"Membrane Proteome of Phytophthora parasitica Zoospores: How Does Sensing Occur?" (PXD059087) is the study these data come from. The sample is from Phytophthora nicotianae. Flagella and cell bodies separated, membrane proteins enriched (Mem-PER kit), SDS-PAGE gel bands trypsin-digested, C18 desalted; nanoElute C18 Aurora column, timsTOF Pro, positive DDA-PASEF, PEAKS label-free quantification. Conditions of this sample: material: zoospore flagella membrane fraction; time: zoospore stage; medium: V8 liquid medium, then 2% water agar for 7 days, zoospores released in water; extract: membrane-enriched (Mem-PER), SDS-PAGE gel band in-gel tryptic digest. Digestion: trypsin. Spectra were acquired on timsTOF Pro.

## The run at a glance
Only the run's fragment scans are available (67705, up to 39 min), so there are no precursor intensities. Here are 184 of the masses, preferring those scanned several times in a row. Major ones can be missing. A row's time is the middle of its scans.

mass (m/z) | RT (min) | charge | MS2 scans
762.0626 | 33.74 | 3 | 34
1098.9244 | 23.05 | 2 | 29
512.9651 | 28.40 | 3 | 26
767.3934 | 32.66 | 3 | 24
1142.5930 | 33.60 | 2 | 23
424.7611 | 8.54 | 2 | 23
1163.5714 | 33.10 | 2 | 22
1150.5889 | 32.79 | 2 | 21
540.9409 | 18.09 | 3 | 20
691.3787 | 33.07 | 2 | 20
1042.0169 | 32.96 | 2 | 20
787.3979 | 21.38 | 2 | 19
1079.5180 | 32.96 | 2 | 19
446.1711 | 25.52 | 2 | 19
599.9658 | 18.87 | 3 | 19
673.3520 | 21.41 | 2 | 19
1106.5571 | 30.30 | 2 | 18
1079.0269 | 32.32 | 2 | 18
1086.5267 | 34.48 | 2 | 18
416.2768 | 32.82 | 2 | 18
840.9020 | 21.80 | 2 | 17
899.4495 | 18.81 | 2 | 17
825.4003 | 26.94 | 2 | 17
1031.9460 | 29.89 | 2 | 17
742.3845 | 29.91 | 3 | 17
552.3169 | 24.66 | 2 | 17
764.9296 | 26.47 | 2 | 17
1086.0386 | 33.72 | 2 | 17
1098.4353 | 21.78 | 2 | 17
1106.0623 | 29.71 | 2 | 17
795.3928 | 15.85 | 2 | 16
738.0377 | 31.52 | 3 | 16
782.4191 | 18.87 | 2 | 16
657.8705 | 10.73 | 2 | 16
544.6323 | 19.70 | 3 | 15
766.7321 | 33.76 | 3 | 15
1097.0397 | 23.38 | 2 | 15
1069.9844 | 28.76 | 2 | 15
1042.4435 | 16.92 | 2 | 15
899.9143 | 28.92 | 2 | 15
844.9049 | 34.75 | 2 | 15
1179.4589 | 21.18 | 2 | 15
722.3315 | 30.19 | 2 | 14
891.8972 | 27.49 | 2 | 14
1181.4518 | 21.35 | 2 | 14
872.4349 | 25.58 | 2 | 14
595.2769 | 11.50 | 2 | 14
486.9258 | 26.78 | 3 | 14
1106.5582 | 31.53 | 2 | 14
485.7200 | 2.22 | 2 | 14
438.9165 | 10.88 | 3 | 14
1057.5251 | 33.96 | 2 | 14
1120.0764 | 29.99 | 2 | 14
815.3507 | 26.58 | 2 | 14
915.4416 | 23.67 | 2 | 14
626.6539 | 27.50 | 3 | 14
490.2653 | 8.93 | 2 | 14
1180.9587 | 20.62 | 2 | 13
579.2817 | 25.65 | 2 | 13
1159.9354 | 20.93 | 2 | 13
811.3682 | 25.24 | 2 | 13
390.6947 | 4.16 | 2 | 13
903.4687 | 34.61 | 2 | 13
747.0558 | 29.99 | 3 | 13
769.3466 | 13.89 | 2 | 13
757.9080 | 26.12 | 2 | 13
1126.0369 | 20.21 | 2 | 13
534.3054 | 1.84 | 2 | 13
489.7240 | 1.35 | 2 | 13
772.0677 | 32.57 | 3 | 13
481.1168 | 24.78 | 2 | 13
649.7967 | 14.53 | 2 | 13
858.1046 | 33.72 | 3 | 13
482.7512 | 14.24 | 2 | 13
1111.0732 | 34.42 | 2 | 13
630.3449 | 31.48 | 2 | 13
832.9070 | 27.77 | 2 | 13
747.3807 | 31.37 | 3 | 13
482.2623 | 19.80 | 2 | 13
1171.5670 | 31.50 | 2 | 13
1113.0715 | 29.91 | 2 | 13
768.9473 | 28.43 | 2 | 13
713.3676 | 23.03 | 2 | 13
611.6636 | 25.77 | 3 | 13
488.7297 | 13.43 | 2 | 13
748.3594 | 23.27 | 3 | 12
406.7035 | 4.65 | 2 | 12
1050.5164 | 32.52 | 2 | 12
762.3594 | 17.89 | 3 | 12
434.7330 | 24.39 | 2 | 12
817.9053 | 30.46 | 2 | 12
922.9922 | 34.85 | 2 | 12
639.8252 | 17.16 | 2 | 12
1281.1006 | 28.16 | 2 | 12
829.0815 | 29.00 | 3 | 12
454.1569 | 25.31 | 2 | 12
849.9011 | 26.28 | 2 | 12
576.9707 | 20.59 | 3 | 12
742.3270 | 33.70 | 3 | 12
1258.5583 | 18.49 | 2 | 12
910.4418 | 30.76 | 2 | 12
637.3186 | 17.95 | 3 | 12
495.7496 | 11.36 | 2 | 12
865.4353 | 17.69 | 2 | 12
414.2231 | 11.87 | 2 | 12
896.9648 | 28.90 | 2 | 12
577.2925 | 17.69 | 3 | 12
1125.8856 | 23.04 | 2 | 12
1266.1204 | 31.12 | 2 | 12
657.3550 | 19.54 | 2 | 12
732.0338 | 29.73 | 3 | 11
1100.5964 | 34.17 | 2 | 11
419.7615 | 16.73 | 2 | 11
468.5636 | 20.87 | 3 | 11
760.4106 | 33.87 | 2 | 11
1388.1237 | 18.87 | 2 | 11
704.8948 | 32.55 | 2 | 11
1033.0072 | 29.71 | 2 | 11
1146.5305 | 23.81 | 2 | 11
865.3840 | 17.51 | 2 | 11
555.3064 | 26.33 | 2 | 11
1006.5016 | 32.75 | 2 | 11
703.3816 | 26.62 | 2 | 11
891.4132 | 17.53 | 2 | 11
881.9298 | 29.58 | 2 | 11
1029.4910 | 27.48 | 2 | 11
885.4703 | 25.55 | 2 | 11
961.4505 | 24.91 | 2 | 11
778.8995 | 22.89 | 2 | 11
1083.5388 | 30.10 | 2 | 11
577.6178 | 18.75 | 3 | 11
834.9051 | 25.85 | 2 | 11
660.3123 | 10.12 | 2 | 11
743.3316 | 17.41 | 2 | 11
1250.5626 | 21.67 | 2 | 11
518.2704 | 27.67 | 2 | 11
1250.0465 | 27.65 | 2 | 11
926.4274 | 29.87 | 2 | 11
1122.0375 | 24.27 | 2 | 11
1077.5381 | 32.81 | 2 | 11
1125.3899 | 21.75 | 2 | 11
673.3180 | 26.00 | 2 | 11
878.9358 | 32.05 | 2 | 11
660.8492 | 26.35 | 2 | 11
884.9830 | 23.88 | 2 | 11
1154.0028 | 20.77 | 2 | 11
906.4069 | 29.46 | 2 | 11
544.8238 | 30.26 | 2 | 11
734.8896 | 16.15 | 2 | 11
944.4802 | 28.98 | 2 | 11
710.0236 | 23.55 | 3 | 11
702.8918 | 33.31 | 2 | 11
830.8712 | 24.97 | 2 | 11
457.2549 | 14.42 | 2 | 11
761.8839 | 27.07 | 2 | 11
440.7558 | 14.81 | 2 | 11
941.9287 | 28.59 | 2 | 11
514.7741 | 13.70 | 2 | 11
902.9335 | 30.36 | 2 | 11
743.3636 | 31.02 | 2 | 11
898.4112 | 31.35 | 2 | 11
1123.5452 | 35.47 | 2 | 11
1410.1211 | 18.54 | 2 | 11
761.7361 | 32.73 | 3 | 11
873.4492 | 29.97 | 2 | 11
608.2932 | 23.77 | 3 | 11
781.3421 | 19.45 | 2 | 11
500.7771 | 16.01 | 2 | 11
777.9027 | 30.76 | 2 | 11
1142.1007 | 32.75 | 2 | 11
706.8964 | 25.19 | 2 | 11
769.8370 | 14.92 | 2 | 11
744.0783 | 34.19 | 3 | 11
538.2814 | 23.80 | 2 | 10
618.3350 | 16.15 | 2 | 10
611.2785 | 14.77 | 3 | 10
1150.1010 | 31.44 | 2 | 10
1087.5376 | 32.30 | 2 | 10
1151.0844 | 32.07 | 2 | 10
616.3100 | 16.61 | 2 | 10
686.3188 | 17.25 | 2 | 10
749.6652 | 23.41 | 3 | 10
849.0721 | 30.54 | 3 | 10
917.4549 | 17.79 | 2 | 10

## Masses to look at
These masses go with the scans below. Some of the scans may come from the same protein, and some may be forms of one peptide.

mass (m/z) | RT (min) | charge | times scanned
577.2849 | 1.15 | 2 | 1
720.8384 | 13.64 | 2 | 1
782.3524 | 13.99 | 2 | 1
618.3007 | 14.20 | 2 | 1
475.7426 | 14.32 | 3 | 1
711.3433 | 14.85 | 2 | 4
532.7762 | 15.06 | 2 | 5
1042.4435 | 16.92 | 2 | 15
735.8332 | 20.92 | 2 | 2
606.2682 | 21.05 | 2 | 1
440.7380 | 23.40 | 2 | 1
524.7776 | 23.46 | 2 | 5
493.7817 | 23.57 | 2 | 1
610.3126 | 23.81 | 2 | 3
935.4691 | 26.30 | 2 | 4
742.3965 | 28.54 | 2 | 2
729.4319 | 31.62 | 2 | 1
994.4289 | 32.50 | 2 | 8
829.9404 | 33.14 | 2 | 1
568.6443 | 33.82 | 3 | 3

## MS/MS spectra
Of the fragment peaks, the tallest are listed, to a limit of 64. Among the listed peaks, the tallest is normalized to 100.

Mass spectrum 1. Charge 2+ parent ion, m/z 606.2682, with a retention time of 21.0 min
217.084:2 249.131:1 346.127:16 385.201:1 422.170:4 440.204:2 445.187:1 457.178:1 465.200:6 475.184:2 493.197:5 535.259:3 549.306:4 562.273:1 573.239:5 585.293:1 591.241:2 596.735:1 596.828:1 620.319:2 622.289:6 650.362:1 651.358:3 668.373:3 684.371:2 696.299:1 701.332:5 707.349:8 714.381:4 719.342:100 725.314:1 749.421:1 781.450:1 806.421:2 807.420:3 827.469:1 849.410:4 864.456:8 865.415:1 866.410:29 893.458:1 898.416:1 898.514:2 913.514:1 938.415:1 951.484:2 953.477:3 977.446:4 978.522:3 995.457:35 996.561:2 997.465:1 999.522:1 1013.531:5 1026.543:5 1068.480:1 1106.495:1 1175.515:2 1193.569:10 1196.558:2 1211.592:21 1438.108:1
Putative peptide: SEEFPSLC[Carbamidomethyl]DK
Confidence: 99%
Runners-up: none
From: Protein transport protein SEC31 (L917_10854, W2L1E7)
Assigned peaks:
217.084 2 b2
249.131 1 none
346.127 16 b3
385.201 1 none
422.170 4 y3
440.204 2 none
445.187 1 none
457.178 1 none
465.200 6 a4
475.184 2 b4-18
493.197 5 b4
535.259 3 y4
549.306 4 none
562.273 1 none
573.239 5 internal PSLC[Carbamidomethyl]D
585.293 1 none
591.241 2 none
596.735 1 none
596.828 1 none
620.319 2 none
622.289 6 y5
650.362 1 none
651.358 3 none
668.373 3 none
684.371 2 none
696.299 1 none
701.332 5 y6-18
707.349 8 none
714.381 4 none
719.342 100 y6
725.314 1 none
749.421 1 none
781.450 1 none
806.421 2 none
807.420 3 none
827.469 1 none
849.410 4 none
864.456 8 none
865.415 1 none
866.410 29 y7
893.458 1 none
898.416 1 none
898.514 2 none
913.514 1 none
938.415 1 none
951.484 2 none
953.477 3 none
977.446 4 y8-18
978.522 3 none
995.457 35 y8
996.561 2 none
997.465 1 none
999.522 1 none
1013.531 5 none
1026.543 5 none
1068.480 1 none
1106.495 1 y9-18
1175.515 2 none
1193.569 10 none
1196.558 2 none
1211.592 21 none
1438.108 1 none

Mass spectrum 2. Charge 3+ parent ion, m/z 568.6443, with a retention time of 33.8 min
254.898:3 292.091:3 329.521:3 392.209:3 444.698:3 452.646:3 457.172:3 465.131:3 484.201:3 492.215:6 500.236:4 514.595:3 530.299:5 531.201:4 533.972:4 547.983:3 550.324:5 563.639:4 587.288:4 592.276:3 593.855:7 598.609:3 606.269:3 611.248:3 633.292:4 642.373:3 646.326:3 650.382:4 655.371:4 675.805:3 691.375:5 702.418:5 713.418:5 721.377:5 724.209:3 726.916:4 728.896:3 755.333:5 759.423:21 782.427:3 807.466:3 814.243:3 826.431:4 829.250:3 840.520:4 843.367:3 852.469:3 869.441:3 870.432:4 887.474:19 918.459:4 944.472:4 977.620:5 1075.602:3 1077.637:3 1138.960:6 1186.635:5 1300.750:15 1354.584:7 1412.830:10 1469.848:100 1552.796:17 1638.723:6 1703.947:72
Putative peptide: SM[Oxidation]GLLSLVQLNHFTK
Confidence: 99%
Runners-up: none
From: ELMO domain-containing protein (L914_20071, W2MA77)
Assigned peaks:
254.898 3 none
292.091 3 b3
329.521 3 none
392.209 3 none
444.698 3 none
452.646 3 none
457.172 3 none
465.131 3 none
484.201 3 none
492.215 6 none
500.236 4 none
514.595 3 none
530.299 5 none
531.201 4 none
533.972 4 none
547.983 3 none
550.324 5 y9(2+)
563.639 4 none
587.288 4 b6-18
592.276 3 none
593.855 7 none
598.609 3 none
606.269 3 none
611.248 3 none
633.292 4 none
642.373 3 none
646.326 3 y5
650.382 4 y11(2+)
655.371 4 none
675.805 3 none
691.375 5 none
702.418 5 none
713.418 5 none
721.377 5 none
724.209 3 none
726.916 4 y13-17(2+)
728.896 3 b13(2+)
755.333 5 none
759.423 21 y6
782.427 3 none
807.466 3 none
814.243 3 none
826.431 4 none
829.250 3 none
840.520 4 none
843.367 3 none
852.469 3 none
869.441 3 none
870.432 4 y7-17
887.474 19 y7
918.459 4 none
944.472 4 none
977.620 5 none
1075.602 3 none
1077.637 3 none
1138.960 6 none
1186.635 5 y10
1300.750 15 none
1354.584 7 none
1412.830 10 y12
1469.848 100 y13
1552.796 17 none
1638.723 6 none
1703.947 72 none

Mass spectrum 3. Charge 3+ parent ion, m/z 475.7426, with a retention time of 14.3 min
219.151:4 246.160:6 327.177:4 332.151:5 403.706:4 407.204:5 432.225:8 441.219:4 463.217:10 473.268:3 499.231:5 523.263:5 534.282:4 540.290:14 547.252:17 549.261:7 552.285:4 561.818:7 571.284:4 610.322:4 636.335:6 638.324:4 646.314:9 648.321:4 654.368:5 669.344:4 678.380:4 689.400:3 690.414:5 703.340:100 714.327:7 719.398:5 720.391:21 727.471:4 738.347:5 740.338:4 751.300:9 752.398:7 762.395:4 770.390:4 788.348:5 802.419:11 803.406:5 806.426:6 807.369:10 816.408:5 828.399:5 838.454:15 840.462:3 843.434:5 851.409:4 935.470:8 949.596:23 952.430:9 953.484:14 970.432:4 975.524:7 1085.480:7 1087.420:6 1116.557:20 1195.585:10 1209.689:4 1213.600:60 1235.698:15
Putative peptide: no confident match

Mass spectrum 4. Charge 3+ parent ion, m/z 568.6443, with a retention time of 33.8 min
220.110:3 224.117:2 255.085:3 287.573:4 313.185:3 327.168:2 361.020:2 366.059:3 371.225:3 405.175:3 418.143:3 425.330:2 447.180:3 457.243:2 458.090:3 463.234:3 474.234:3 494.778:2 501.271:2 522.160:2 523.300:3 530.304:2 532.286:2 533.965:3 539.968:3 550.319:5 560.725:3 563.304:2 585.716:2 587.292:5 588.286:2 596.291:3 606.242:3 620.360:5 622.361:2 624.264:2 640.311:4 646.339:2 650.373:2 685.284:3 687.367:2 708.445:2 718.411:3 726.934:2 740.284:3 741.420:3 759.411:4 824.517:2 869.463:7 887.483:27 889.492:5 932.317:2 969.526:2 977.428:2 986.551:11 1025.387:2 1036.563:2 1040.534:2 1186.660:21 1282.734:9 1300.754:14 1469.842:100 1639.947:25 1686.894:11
Same precursor as scan 2 and at about the same time. The peaks in common include scan 2's y5, y6, y7, y9(2+), y10, y11(2+) and y13.
Putative peptide: SM[Oxidation]GLLSLVQLNHFTK
Confidence: 99%
Runners-up: none
From: ELMO domain-containing protein (L914_20071, W2MA77)
Assigned peaks:
220.110 3 none
224.117 2 none
255.085 3 none
287.573 4 none
313.185 3 none
327.168 2 none
361.020 2 none
366.059 3 none
371.225 3 none
405.175 3 b4
418.143 3 none
425.330 2 none
447.180 3 none
457.243 2 none
458.090 3 none
463.234 3 none
474.234 3 none
494.778 2 none
501.271 2 none
522.160 2 none
523.300 3 none
530.304 2 none
532.286 2 y4
533.965 3 none
539.968 3 none
550.319 5 y9(2+)
560.725 3 none
563.304 2 none
585.716 2 none
587.292 5 b6-18
588.286 2 none
596.291 3 none
606.242 3 none
620.360 5 none
622.361 2 none
624.264 2 none
640.311 4 none
646.339 2 y5
650.373 2 y11(2+)
685.284 3 none
687.367 2 none
708.445 2 none
718.411 3 none
726.934 2 none
740.284 3 none
741.420 3 none
759.411 4 y6
824.517 2 none
869.463 7 y7-18
887.483 27 y7
889.492 5 none
932.317 2 none
969.526 2 y8-17
977.428 2 none
986.551 11 y8
1025.387 2 none
1036.563 2 none
1040.534 2 none
1186.660 21 y10
1282.734 9 y11-17
1300.754 14 none
1469.842 100 y13
1639.947 25 none
1686.894 11 none

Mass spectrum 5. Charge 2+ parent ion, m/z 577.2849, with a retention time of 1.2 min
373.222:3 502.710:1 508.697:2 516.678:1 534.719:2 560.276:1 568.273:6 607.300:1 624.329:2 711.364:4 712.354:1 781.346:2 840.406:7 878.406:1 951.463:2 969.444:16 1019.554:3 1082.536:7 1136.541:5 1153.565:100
Putative peptide: ALEESNHPTR
Confidence: 99%
Runners-up: none
From: ELMO domain-containing protein (L914_20071, W2MA77)
Assigned peaks:
373.222 3 y3
502.710 1 none
508.697 2 none
516.678 1 none
534.719 2 none
560.276 1 none
568.273 6 precursor-18(2+)
607.300 1 y5-17
624.329 2 y5
711.364 4 y6
712.354 1 none
781.346 2 b7
840.406 7 y7
878.406 1 b8
951.463 2 none
969.444 16 y8
1019.554 3 none
1082.536 7 y9
1136.541 5 none
1153.565 100 precursor

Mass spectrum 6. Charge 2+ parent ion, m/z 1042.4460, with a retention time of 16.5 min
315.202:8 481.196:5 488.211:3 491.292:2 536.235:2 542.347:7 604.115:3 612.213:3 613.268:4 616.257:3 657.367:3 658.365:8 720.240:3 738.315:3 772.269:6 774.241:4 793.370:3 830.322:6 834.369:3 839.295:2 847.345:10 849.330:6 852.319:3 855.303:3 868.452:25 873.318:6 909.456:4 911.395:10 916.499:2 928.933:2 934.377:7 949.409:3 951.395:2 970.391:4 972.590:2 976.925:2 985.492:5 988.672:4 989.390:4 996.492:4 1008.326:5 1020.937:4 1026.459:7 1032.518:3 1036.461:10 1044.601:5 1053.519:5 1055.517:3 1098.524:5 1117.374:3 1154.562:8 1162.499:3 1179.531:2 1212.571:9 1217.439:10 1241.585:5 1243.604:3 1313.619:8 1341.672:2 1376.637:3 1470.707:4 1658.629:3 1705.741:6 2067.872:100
Putative peptide: unidentified

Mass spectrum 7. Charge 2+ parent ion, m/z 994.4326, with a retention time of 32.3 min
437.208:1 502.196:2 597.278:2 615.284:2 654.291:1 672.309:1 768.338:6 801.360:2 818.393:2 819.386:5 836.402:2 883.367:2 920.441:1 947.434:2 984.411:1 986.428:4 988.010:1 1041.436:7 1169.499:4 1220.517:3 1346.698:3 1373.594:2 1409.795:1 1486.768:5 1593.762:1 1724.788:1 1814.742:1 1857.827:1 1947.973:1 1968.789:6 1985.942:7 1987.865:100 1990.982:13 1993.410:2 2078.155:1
Putative peptide: EWGEIGFQGTDPM[Oxidation]SDFR
Confidence: 99%
Runners-up: none
From: ELMO domain-containing protein (L914_20071, W2MA77)
Assigned peaks:
437.208 1 y3
502.196 2 b4
597.278 2 b5-18
615.284 2 b5
654.291 1 b6-18
672.309 1 b6
768.338 6 y6
801.360 2 b7-18
818.393 2 none
819.386 5 b7
836.402 2 none
883.367 2 y7
920.441 1 none
947.434 2 b8
984.411 1 y8
986.428 4 b9-18
988.010 1 none
1041.436 7 y9
1169.499 4 y10
1220.517 3 b11
1346.698 3 none
1373.594 2 y12
1409.795 1 none
1486.768 5 none
1593.762 1 none
1724.788 1 none
1814.742 1 none
1857.827 1 none
1947.973 1 none
1968.789 6 none
1985.942 7 none
1987.865 100 precursor
1990.982 13 none
1993.410 2 none
2078.155 1 none

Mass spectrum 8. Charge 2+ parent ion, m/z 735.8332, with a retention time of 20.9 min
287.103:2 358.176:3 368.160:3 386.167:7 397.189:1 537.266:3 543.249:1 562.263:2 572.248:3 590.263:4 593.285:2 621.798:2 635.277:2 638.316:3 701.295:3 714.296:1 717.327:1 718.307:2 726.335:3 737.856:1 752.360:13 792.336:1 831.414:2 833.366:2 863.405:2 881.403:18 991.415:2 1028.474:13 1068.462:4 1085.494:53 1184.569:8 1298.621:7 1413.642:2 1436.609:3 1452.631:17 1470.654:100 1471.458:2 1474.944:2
Putative peptide: GDGGVGFENTGGEFK
Confidence: 99%
Runners-up: none
From: Protein transport protein SEC31 (L917_10854, W2L1E7)
Assigned peaks:
287.103 2 b4
358.176 3 a5
368.160 3 b5-18
386.167 7 b5
397.189 1 none
537.266 3 y5
543.249 1 y10(2+)
562.263 2 a7
572.248 3 b7-18
590.263 4 b7
593.285 2 none
621.798 2 none
635.277 2 none
638.316 3 y6
701.295 3 b8-18
714.296 1 none
717.327 1 none
718.307 2 none
726.335 3 none
737.856 1 none
752.360 13 y7
792.336 1 none
831.414 2 none
833.366 2 none
863.405 2 y8-18
881.403 18 y8
991.415 2 b11
1028.474 13 y9
1068.462 4 y10-17
1085.494 53 y10
1184.569 8 y11
1298.621 7 y13
1413.642 2 y14
1436.609 3 none
1452.631 17 none
1470.654 100 precursor
1471.458 2 none
1474.944 2 none

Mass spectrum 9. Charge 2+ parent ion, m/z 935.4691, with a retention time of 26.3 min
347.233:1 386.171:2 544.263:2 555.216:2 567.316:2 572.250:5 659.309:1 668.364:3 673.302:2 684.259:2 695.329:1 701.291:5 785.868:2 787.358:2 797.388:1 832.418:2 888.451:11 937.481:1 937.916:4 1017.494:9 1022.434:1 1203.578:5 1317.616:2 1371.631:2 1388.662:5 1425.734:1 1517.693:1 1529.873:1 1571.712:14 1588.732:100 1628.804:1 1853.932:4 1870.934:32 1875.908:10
Putative peptide: unknown

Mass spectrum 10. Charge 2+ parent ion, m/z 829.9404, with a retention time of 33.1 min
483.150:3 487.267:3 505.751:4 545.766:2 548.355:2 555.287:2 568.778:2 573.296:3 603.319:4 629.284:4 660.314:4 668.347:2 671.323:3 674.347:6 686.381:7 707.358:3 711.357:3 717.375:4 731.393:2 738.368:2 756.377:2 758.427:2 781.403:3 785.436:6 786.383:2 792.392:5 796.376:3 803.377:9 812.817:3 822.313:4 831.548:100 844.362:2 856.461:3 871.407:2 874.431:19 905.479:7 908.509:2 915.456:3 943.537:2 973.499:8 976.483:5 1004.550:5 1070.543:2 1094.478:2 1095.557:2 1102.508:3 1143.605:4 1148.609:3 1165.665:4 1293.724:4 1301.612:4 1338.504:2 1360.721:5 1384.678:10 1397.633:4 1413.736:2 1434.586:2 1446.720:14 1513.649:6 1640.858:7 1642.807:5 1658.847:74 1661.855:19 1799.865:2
Putative peptide: VISDTGLVAEAEALDR
Confidence: 99%
Runners-up: none
From: Protein transport protein SEC31 (L917_10854, W2L1E7)
Assigned peaks:
483.150 3 none
487.267 3 none
505.751 4 none
545.766 2 none
548.355 2 none
555.287 2 b6-18
568.778 2 none
573.296 3 b6
603.319 4 y5
629.284 4 none
660.314 4 none
668.347 2 none
671.323 3 y13-18(2+)
674.347 6 y6
686.381 7 b7
707.358 3 none
711.357 3 none
717.375 4 none
731.393 2 none
738.368 2 none
756.377 2 none
758.427 2 none
781.403 3 none
785.436 6 b8
786.383 2 none
792.392 5 none
796.376 3 none
803.377 9 y7
812.817 3 none
822.313 4 none
831.548 100 none
844.362 2 none
856.461 3 b9
871.407 2 none
874.431 19 y8
905.479 7 none
908.509 2 none
915.456 3 none
943.537 2 none
973.499 8 y9
976.483 5 none
1004.550 5 none
1070.543 2 none
1094.478 2 none
1095.557 2 none
1102.508 3 none
1143.605 4 y11
1148.609 3 none
1165.665 4 none
1293.724 4 none
1301.612 4 none
1338.504 2 none
1360.721 5 none
1384.678 10 none
1397.633 4 none
1413.736 2 none
1434.586 2 none
1446.720 14 y14
1513.649 6 none
1640.858 7 none
1642.807 5 none
1658.847 74 none
1661.855 19 none
1799.865 2 none

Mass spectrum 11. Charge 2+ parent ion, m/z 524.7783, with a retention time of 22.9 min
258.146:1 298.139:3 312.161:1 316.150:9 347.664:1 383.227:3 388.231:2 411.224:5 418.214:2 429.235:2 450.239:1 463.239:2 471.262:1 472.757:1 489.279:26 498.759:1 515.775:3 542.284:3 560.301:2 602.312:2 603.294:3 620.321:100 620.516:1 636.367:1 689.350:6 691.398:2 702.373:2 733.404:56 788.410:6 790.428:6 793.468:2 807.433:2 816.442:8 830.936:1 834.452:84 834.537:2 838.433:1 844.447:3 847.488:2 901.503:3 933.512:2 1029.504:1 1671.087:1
Putative peptide: DVTLMTNVR
Confidence: 99%
Runners-up: none
From: ELMO domain-containing protein (L914_20071, W2MA77)
Assigned peaks:
258.146 1 none
298.139 3 b3-18
312.161 1 none
316.150 9 b3
347.664 1 none
383.227 3 none
388.231 2 y3
411.224 5 b4-18
418.214 2 none
429.235 2 b4
450.239 1 none
463.239 2 none
471.262 1 none
472.757 1 none
489.279 26 y4
498.759 1 none
515.775 3 precursor-18(2+)
542.284 3 none
560.301 2 none
602.312 2 y5-18
603.294 3 y5-17
620.321 100 y5
620.516 1 none
636.367 1 none
689.350 6 none
691.398 2 none
702.373 2 none
733.404 56 y6
788.410 6 none
790.428 6 none
793.468 2 none
807.433 2 none
816.442 8 y7-18
830.936 1 none
834.452 84 y7
834.537 2 none
838.433 1 none
844.447 3 none
847.488 2 none
901.503 3 none
933.512 2 y8
1029.504 1 none
1671.087 1 none

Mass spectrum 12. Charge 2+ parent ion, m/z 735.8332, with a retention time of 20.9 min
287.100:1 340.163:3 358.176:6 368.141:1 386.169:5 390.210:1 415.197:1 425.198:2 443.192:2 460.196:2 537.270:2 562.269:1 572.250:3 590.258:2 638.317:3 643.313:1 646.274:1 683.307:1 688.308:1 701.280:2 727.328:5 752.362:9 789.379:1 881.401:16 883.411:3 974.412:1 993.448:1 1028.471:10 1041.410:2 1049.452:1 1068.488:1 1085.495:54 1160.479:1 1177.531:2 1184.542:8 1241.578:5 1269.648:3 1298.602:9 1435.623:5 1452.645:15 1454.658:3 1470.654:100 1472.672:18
The same precursor as scan 8 and at about the same time. Shared peaks include that scan's b7, y5, y6, y7, y8, y9, y10 and y13.
Putative peptide: GDGGVGFENTGGEFK
Confidence: 99%
Runners-up: none
From: Protein transport protein SEC31 (L917_10854, W2L1E7)
Assigned peaks:
287.100 1 b4
340.163 3 none
358.176 6 a5
368.141 1 none
386.169 5 b5
390.210 1 none
415.197 1 a6
425.198 2 none
443.192 2 b6
460.196 2 none
537.270 2 y5
562.269 1 none
572.250 3 b7-18
590.258 2 b7
638.317 3 y6
643.313 1 none
646.274 1 none
683.307 1 none
688.308 1 none
701.280 2 none
727.328 5 precursor-17(2+)
752.362 9 y7
789.379 1 none
881.401 16 y8
883.411 3 none
974.412 1 none
993.448 1 none
1028.471 10 y9
1041.410 2 none
1049.452 1 none
1068.488 1 none
1085.495 54 y10
1160.479 1 none
1177.531 2 none
1184.542 8 none
1241.578 5 y12
1269.648 3 none
1298.602 9 y13
1435.623 5 none
1452.645 15 none
1454.658 3 none
1470.654 100 precursor
1472.672 18 none

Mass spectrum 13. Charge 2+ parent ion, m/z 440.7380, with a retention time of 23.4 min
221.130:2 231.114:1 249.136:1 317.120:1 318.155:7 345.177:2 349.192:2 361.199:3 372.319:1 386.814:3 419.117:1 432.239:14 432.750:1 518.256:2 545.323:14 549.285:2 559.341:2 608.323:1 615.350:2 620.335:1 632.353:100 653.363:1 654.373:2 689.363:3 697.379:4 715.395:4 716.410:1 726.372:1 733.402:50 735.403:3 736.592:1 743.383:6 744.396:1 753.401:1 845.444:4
Putative peptide: FTSLAWR
Confidence: 99%
Runners-up: none
From: Protein transport protein SEC31 (L917_10854, W2L1E7)
Assigned peaks:
221.130 2 a2
231.114 1 b2-18
249.136 1 none
317.120 1 none
318.155 7 none
345.177 2 none
349.192 2 none
361.199 3 y2
372.319 1 none
386.814 3 none
419.117 1 none
432.239 14 y3
432.750 1 none
518.256 2 none
545.323 14 y4
549.285 2 none
559.341 2 none
608.323 1 none
615.350 2 none
620.335 1 none
632.353 100 y5
653.363 1 none
654.373 2 none
689.363 3 none
697.379 4 none
715.395 4 y6-18
716.410 1 none
726.372 1 none
733.402 50 y6
735.403 3 none
736.592 1 none
743.383 6 none
744.396 1 none
753.401 1 none
845.444 4 none

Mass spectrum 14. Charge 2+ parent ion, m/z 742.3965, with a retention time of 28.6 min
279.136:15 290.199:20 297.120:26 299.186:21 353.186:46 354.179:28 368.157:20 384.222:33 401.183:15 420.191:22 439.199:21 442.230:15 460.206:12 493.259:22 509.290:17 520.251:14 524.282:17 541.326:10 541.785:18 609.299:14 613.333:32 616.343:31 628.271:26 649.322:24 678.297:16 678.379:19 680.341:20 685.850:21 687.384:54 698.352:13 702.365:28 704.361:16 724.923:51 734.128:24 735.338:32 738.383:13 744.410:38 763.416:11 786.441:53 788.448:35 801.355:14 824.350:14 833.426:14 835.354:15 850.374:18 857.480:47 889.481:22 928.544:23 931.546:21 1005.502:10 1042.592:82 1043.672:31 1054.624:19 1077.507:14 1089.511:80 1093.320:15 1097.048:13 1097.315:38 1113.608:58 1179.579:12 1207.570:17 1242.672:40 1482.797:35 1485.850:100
Putative peptide: EIQANAAVAWSPVK
Confidence: 90%
Runners-up: none
From: Protein transport protein SEC31 (L917_10854, W2L1E7)
Assigned peaks:
279.136 15 none
290.199 20 none
297.120 26 none
299.186 21 none
353.186 46 b3-18
354.179 28 none
368.157 20 none
384.222 33 none
401.183 15 none
420.191 22 none
439.199 21 none
442.230 15 b4
460.206 12 none
493.259 22 none
509.290 17 none
520.251 14 none
524.282 17 none
541.326 10 none
541.785 18 none
609.299 14 b6-18
613.333 32 none
616.343 31 y5
628.271 26 none
649.322 24 none
678.297 16 none
678.379 19 none
680.341 20 b7-18
685.850 21 none
687.384 54 y6
698.352 13 b7
702.365 28 none
704.361 16 none
724.923 51 none
734.128 24 none
735.338 32 none
738.383 13 none
744.410 38 none
763.416 11 none
786.441 53 y7
788.448 35 none
801.355 14 none
824.350 14 none
833.426 14 none
835.354 15 none
850.374 18 none
857.480 47 y8
889.481 22 none
928.544 23 none
931.546 21 none
1005.502 10 none
1042.592 82 none
1043.672 31 none
1054.624 19 none
1077.507 14 none
1089.511 80 none
1093.320 15 none
1097.048 13 none
1097.315 38 none
1113.608 58 y11
1179.579 12 none
1207.570 17 none
1242.672 40 none
1482.797 35 none
1485.850 100 none

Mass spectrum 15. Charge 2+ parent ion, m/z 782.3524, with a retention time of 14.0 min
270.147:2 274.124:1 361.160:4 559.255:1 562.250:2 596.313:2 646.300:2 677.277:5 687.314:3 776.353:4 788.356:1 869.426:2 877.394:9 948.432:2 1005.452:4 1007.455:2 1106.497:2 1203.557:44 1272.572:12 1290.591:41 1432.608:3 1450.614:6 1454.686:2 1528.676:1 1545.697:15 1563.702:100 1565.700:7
Putative peptide: LC[Carbamidomethyl]SPTGATVDEEER
Confidence: 99%
Runners-up: none
From: ELMO domain-containing protein (L914_20071, W2MA77)
Assigned peaks:
270.147 2 none
274.124 1 b2
361.160 4 b3
559.255 1 b5
562.250 2 y4
596.313 2 none
646.300 2 none
677.277 5 y5
687.314 3 b7
776.353 4 y6
788.356 1 b8
869.426 2 b9-18
877.394 9 y7
948.432 2 y8
1005.452 4 y9
1007.455 2 none
1106.497 2 y10
1203.557 44 y11
1272.572 12 y12-18
1290.591 41 y12
1432.608 3 y13-18
1450.614 6 y13
1454.686 2 none
1528.676 1 none
1545.697 15 none
1563.702 100 precursor
1565.700 7 none

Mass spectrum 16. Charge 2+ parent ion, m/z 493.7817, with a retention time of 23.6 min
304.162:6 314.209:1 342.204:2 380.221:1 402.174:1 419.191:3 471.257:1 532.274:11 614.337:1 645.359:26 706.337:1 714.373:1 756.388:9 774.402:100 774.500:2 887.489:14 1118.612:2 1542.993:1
Putative peptide: VIELIDER
Confidence: 99%
Runners-up: none
From: ELMO domain-containing protein (L914_20071, W2MA77)
Assigned peaks:
304.162 6 y2
314.209 1 a3
342.204 2 b3
380.221 1 none
402.174 1 none
419.191 3 y3
471.257 1 none
532.274 11 y4
614.337 1 none
645.359 26 y5
706.337 1 none
714.373 1 none
756.388 9 y6-18
774.402 100 y6
774.500 2 none
887.489 14 y7
1118.612 2 none
1542.993 1 none

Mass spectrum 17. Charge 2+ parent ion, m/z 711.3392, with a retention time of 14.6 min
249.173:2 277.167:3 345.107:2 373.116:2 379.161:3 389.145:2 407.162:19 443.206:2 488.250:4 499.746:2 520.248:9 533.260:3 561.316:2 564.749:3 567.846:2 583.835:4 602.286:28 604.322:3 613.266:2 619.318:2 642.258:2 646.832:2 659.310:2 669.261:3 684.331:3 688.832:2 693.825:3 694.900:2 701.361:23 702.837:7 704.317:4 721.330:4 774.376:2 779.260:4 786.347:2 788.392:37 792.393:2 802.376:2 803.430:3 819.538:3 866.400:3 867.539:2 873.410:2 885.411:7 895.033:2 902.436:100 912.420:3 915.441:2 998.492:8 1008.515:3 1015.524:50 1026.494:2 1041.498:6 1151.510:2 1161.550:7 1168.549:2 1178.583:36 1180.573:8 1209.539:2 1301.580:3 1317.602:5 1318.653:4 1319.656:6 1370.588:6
Putative peptide: NEYLNSVNSEPR
Confidence: 99%
Runners-up: none
From: Uncharacterized protein (L917_04710, W2LNF0)
Assigned peaks:
249.173 2 none
277.167 3 none
345.107 2 none
373.116 2 none
379.161 3 a3
389.145 2 b3-18
407.162 19 b3
443.206 2 y8-17(2+)
488.250 4 y4
499.746 2 y9-17(2+)
520.248 9 b4
533.260 3 none
561.316 2 none
564.749 3 none
567.846 2 none
583.835 4 none
602.286 28 y5
604.322 3 none
613.266 2 none
619.318 2 none
642.258 2 none
646.832 2 none
659.310 2 none
669.261 3 none
684.331 3 y6-17
688.832 2 none
693.825 3 none
694.900 2 none
701.361 23 y6
702.837 7 precursor-17(2+)
704.317 4 none
721.330 4 none
774.376 2 none
779.260 4 none
786.347 2 none
788.392 37 y7
792.393 2 none
802.376 2 b7-18
803.430 3 none
819.538 3 none
866.400 3 none
867.539 2 none
873.410 2 none
885.411 7 y8-17
895.033 2 none
902.436 100 y8
912.420 3 none
915.441 2 none
998.492 8 y9-17
1008.515 3 none
1015.524 50 y9
1026.494 2 none
1041.498 6 none
1151.510 2 none
1161.550 7 y10-17
1168.549 2 none
1178.583 36 y10
1180.573 8 none
1209.539 2 none
1301.580 3 none
1317.602 5 none
1318.653 4 none
1319.656 6 none
1370.588 6 none

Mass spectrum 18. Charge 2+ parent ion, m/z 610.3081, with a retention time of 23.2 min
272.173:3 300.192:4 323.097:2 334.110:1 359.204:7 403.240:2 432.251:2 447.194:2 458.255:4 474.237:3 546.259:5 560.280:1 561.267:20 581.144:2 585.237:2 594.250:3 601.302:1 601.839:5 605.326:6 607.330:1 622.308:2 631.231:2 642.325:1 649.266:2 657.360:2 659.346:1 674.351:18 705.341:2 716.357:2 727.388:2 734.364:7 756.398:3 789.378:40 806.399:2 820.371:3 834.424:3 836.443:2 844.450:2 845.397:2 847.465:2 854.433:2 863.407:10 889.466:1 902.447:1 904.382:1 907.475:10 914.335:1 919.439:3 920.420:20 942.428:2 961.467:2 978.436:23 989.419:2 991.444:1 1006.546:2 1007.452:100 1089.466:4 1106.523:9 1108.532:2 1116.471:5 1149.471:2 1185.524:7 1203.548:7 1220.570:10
Putative peptide: LVSMDLSDPSR
Confidence: 99%
Runners-up: none
From: Protein transport protein SEC31 (L917_10854, W2L1E7)
Assigned peaks:
272.173 3 none
300.192 4 b3
323.097 2 none
334.110 1 internal SMD
359.204 7 y3
403.240 2 none
432.251 2 none
447.194 2 internal SMDL
458.255 4 none
474.237 3 y4
546.259 5 b5
560.280 1 none
561.267 20 y5
581.144 2 none
585.237 2 none
594.250 3 none
601.302 1 precursor-18(2+)
601.839 5 none
605.326 6 none
607.330 1 none
622.308 2 none
631.231 2 none
642.325 1 none
649.266 2 none
657.360 2 none
659.346 1 b6
674.351 18 y6
705.341 2 none
716.357 2 none
727.388 2 none
734.364 7 none
756.398 3 none
789.378 40 y7
806.399 2 none
820.371 3 none
834.424 3 none
836.443 2 none
844.450 2 none
845.397 2 none
847.465 2 none
854.433 2 none
863.407 10 none
889.466 1 none
902.447 1 none
904.382 1 none
907.475 10 none
914.335 1 none
919.439 3 none
920.420 20 y8
942.428 2 none
961.467 2 none
978.436 23 none
989.419 2 none
991.444 1 none
1006.546 2 none
1007.452 100 y9
1089.466 4 none
1106.523 9 y10
1108.532 2 none
1116.471 5 none
1149.471 2 none
1185.524 7 none
1203.548 7 none
1220.570 10 none
Probable second peptide in the scan: NQDEEFWPR [z=2] - y2 272.173; y3 458.255; y4 605.326; y5 734.364; y6 863.407; y7 978.436

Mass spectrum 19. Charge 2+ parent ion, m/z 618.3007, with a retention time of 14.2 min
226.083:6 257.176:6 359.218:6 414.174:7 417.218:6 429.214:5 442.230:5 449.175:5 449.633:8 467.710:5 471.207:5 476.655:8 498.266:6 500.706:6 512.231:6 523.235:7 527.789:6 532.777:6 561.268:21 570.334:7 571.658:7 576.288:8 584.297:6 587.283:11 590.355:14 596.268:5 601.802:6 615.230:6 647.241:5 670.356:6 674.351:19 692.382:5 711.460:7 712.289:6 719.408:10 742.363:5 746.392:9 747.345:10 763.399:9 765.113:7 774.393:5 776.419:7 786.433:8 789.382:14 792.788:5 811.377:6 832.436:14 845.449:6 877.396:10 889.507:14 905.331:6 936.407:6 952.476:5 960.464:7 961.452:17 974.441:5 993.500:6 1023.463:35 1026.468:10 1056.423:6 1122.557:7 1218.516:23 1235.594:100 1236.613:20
Against scan 18, this peptide measures about 15.99 Da heavier. Shared peaks include scan 18's y5, y6 and y7. Moved by the same mass: scan 18's y8 to 936.407.
Putative peptide: LVSM[Oxidation]DLSDPSR
Confidence: 90%
Runners-up: none
From: Protein transport protein SEC31 (L917_10854, W2L1E7)
Assigned peaks:
226.083 6 none
257.176 6 none
359.218 6 none
414.174 7 none
417.218 6 none
429.214 5 b4-18
442.230 5 none
449.175 5 none
449.633 8 none
467.710 5 none
471.207 5 none
476.655 8 none
498.266 6 none
500.706 6 none
512.231 6 y9(2+)
523.235 7 none
527.789 6 none
532.777 6 none
561.268 21 y5
570.334 7 none
571.658 7 none
576.288 8 none
584.297 6 none
587.283 11 none
590.355 14 none
596.268 5 none
601.802 6 none
615.230 6 none
647.241 5 none
670.356 6 none
674.351 19 y6
692.382 5 none
711.460 7 none
712.289 6 none
719.408 10 none
742.363 5 none
746.392 9 none
747.345 10 none
763.399 9 none
765.113 7 none
774.393 5 none
776.419 7 none
786.433 8 none
789.382 14 y7
792.788 5 none
811.377 6 none
832.436 14 none
845.449 6 none
877.396 10 b8
889.507 14 none
905.331 6 none
936.407 6 y8
952.476 5 none
960.464 7 none
961.452 17 none
974.441 5 b9
993.500 6 none
1023.463 35 y9
1026.468 10 none
1056.423 6 none
1122.557 7 none
1218.516 23 none
1235.594 100 precursor
1236.613 20 none

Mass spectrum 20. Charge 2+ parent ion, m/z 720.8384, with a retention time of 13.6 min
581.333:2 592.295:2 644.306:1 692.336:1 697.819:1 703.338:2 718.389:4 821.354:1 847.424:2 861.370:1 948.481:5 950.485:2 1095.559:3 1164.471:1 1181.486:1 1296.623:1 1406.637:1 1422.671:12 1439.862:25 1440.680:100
Putative peptide: GSNSFTEHYSALK
Confidence: 90%
Runners-up: none
From: Nicotinamidase (AM587_10007905, W2J247)
Assigned peaks:
581.333 2 y5
592.295 2 none
644.306 1 none
692.336 1 y12(2+)
697.819 1 none
703.338 2 none
718.389 4 y6
821.354 1 none
847.424 2 y7
861.370 1 none
948.481 5 y8
950.485 2 none
1095.559 3 y9
1164.471 1 b11-17
1181.486 1 b11
1296.623 1 y11
1406.637 1 none
1422.671 12 none
1439.862 25 none
1440.680 100 precursor

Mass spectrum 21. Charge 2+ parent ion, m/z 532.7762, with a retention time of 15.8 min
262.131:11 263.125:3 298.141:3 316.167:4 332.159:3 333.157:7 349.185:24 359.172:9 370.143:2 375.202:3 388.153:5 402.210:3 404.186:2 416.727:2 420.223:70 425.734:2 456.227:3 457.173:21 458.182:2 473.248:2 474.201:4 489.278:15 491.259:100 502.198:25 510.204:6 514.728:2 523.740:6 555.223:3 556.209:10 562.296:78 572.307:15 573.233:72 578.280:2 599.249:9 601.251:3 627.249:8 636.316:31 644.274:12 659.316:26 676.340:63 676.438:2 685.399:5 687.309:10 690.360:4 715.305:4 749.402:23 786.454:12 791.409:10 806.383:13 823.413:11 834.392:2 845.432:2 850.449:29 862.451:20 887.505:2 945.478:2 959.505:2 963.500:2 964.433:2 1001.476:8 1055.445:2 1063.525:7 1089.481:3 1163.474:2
Relative to scan 11, this peptide measures about 16.00 Da heavier. Recurring here: that scan's y4. Moved by the same mass: scan 11's y5 to 636.316, y6 to 749.402, y7 to 850.449.
Putative peptide: DVTLM[Oxidation]TNVR
Confidence: 95%
Runners-up: none
From: ELMO domain-containing protein (L914_20071, W2MA77)
Assigned peaks:
262.131 11 none
263.125 3 none
298.141 3 b3-18
316.167 4 none
332.159 3 none
333.157 7 none
349.185 24 none
359.172 9 none
370.143 2 none
375.202 3 y6(2+)
388.153 5 none
402.210 3 none
404.186 2 none
416.727 2 y7-18(2+)
420.223 70 none
425.734 2 y7(2+)
456.227 3 none
457.173 21 none
458.182 2 none
473.248 2 none
474.201 4 none
489.278 15 y4
491.259 100 none
502.198 25 none
510.204 6 none
514.728 2 none
523.740 6 none
555.223 3 none
556.209 10 none
562.296 78 none
572.307 15 none
573.233 72 none
578.280 2 none
599.249 9 none
601.251 3 none
627.249 8 none
636.316 31 y5
644.274 12 none
659.316 26 b6-18
676.340 63 none
676.438 2 none
685.399 5 y6-64
687.309 10 none
690.360 4 none
715.305 4 none
749.402 23 y6
786.454 12 y7-64
791.409 10 none
806.383 13 none
823.413 11 none
834.392 2 none
845.432 2 none
850.449 29 y7
862.451 20 none
887.505 2 none
945.478 2 none
959.505 2 none
963.500 2 none
964.433 2 none
1001.476 8 none
1055.445 2 none
1063.525 7 none
1089.481 3 none
1163.474 2 none

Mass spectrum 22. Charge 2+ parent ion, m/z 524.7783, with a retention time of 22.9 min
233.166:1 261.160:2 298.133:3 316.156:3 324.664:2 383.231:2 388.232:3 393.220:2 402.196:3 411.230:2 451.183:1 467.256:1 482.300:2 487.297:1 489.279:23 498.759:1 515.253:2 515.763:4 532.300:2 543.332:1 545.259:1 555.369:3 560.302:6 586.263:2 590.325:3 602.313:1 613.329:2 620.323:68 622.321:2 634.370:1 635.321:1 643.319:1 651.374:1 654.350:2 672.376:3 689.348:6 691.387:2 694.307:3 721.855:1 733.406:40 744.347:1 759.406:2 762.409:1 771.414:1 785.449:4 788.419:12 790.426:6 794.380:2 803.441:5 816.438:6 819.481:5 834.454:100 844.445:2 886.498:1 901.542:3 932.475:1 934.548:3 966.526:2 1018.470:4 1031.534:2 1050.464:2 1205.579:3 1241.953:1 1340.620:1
The same precursor as scan 11 and at about the same time. Recurring here: scan 11's b3, y3, y4, y5, y6 and y7.
Putative peptide: DVTLMTNVR
Confidence: 99%
Runners-up: none
From: ELMO domain-containing protein (L914_20071, W2MA77)
Assigned peaks:
233.166 1 none
261.160 2 none
298.133 3 none
316.156 3 b3
324.664 2 none
383.231 2 none
388.232 3 y3
393.220 2 none
402.196 3 none
411.230 2 b4-18
451.183 1 none
467.256 1 none
482.300 2 none
487.297 1 none
489.279 23 y4
498.759 1 none
515.253 2 none
515.763 4 none
532.300 2 none
543.332 1 none
545.259 1 none
555.369 3 none
560.302 6 none
586.263 2 none
590.325 3 none
602.313 1 y5-18
613.329 2 none
620.323 68 y5
622.321 2 none
634.370 1 none
635.321 1 none
643.319 1 b6-18
651.374 1 none
654.350 2 none
672.376 3 none
689.348 6 none
691.387 2 none
694.307 3 none
721.855 1 none
733.406 40 y6
744.347 1 none
759.406 2 none
762.409 1 none
771.414 1 none
785.449 4 none
788.419 12 none
790.426 6 none
794.380 2 none
803.441 5 none
816.438 6 y7-18
819.481 5 none
834.454 100 y7
844.445 2 none
886.498 1 none
901.542 3 none
932.475 1 none
934.548 3 none
966.526 2 none
1018.470 4 none
1031.534 2 none
1050.464 2 none
1205.579 3 none
1241.953 1 none
1340.620 1 none

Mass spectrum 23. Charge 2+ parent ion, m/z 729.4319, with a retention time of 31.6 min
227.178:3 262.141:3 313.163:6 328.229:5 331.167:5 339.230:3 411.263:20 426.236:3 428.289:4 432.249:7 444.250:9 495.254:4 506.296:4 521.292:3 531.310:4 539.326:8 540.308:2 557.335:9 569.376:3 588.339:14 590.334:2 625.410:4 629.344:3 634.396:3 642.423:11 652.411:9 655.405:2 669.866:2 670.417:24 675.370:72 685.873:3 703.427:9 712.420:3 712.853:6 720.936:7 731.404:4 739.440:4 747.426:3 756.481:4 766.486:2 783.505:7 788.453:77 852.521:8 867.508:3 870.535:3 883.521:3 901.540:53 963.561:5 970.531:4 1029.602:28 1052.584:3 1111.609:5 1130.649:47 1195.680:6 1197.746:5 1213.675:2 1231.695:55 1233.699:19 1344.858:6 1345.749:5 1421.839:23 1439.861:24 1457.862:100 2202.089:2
Putative peptide: ILTTQLISGVAVDK
Confidence: 99%
Runners-up: none
From: Atypical/ABC1/ABC1-A protein kinase (L917_09789, W2L4I4)
Assigned peaks:
227.178 3 b2
262.141 3 y2
313.163 6 none
328.229 5 b3
331.167 5 none
339.230 3 none
411.263 20 b4-18
426.236 3 none
428.289 4 none
432.249 7 y4
444.250 9 internal LTTQ
495.254 4 none
506.296 4 y10-18(2+)
521.292 3 none
531.310 4 y5
539.326 8 b5-18
540.308 2 b5-17
557.335 9 b5
569.376 3 none
588.339 14 y6
590.334 2 none
625.410 4 none
629.344 3 none
634.396 3 none
642.423 11 a6
652.411 9 b6-18
655.405 2 none
669.866 2 none
670.417 24 b6
675.370 72 y7
685.873 3 none
703.427 9 none
712.420 3 none
712.853 6 none
720.936 7 none
731.404 4 none
739.440 4 none
747.426 3 none
756.481 4 none
766.486 2 b7-17
783.505 7 b7
788.453 77 y8
852.521 8 b8-18
867.508 3 none
870.535 3 b8
883.521 3 y9-18
901.540 53 y9
963.561 5 none
970.531 4 none
1029.602 28 y10
1052.584 3 none
1111.609 5 none
1130.649 47 y11
1195.680 6 none
1197.746 5 none
1213.675 2 y12-18
1231.695 55 y12
1233.699 19 none
1344.858 6 none
1345.749 5 none
1421.839 23 none
1439.861 24 none
1457.862 100 precursor
2202.089 2 none

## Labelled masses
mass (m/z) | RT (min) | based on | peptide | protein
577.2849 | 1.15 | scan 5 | ALEESNHPTR | ELMO domain-containing protein (W2MA77)
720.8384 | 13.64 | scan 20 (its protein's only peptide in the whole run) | GSNSFTEHYSALK | Nicotinamidase (W2J247) (rests on one peptide)
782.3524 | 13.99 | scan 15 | LC[Carbamidomethyl]SPTGATVDEEER | ELMO domain-containing protein (W2MA77)
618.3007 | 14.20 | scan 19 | LVSM[Oxidation]DLSDPSR | Protein transport protein SEC31 (W2L1E7)
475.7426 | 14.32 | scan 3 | unlabelled | -
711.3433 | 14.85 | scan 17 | NEYLNSVNSEPR | Uncharacterized protein (W2LNF0)
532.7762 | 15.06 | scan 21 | DVTLM[Oxidation]TNVR | ELMO domain-containing protein (W2MA77)
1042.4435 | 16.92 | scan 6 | unlabelled | -
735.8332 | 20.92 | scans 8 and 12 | GDGGVGFENTGGEFK | Protein transport protein SEC31 (W2L1E7)
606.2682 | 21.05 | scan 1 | SEEFPSLC[Carbamidomethyl]DK | Protein transport protein SEC31 (W2L1E7)
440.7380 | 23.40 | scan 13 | FTSLAWR | Protein transport protein SEC31 (W2L1E7)
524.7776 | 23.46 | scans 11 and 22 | DVTLMTNVR | ELMO domain-containing protein (W2MA77)
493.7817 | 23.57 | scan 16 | VIELIDER | ELMO domain-containing protein (W2MA77)
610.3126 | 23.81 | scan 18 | LVSMDLSDPSR | Protein transport protein SEC31 (W2L1E7)
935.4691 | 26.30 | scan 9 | unlabelled | -
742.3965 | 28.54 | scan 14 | EIQANAAVAWSPVK | Protein transport protein SEC31 (W2L1E7)
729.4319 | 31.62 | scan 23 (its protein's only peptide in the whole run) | ILTTQLISGVAVDK | Atypical/ABC1/ABC1-A protein kinase (W2L4I4) (rests on one peptide)
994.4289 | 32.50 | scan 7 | EWGEIGFQGTDPM[Oxidation]SDFR | ELMO domain-containing protein (W2MA77)
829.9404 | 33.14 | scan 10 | VISDTGLVAEAEALDR | Protein transport protein SEC31 (W2L1E7)
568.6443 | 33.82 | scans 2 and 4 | SM[Oxidation]GLLSLVQLNHFTK | ELMO domain-containing protein (W2MA77)

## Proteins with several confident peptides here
- Scans 1, 8, 10, 12, 13, 14, 18 and 19: 6 peptides of Protein transport protein SEC31 (L917_10854, W2L1E7). These scans cover residues 6-19, 31-56, 70-76, 418-433 and 688-697 of its 1255 residues.
- Scans 2, 4, 5, 7, 11, 15, 16, 21 and 22: 6 peptides of ELMO domain-containing protein (L914_20071, W2MA77). These scans cover residues 42-55, 101-109, 165-196, 205-214 and 229-236 of its 309 residues.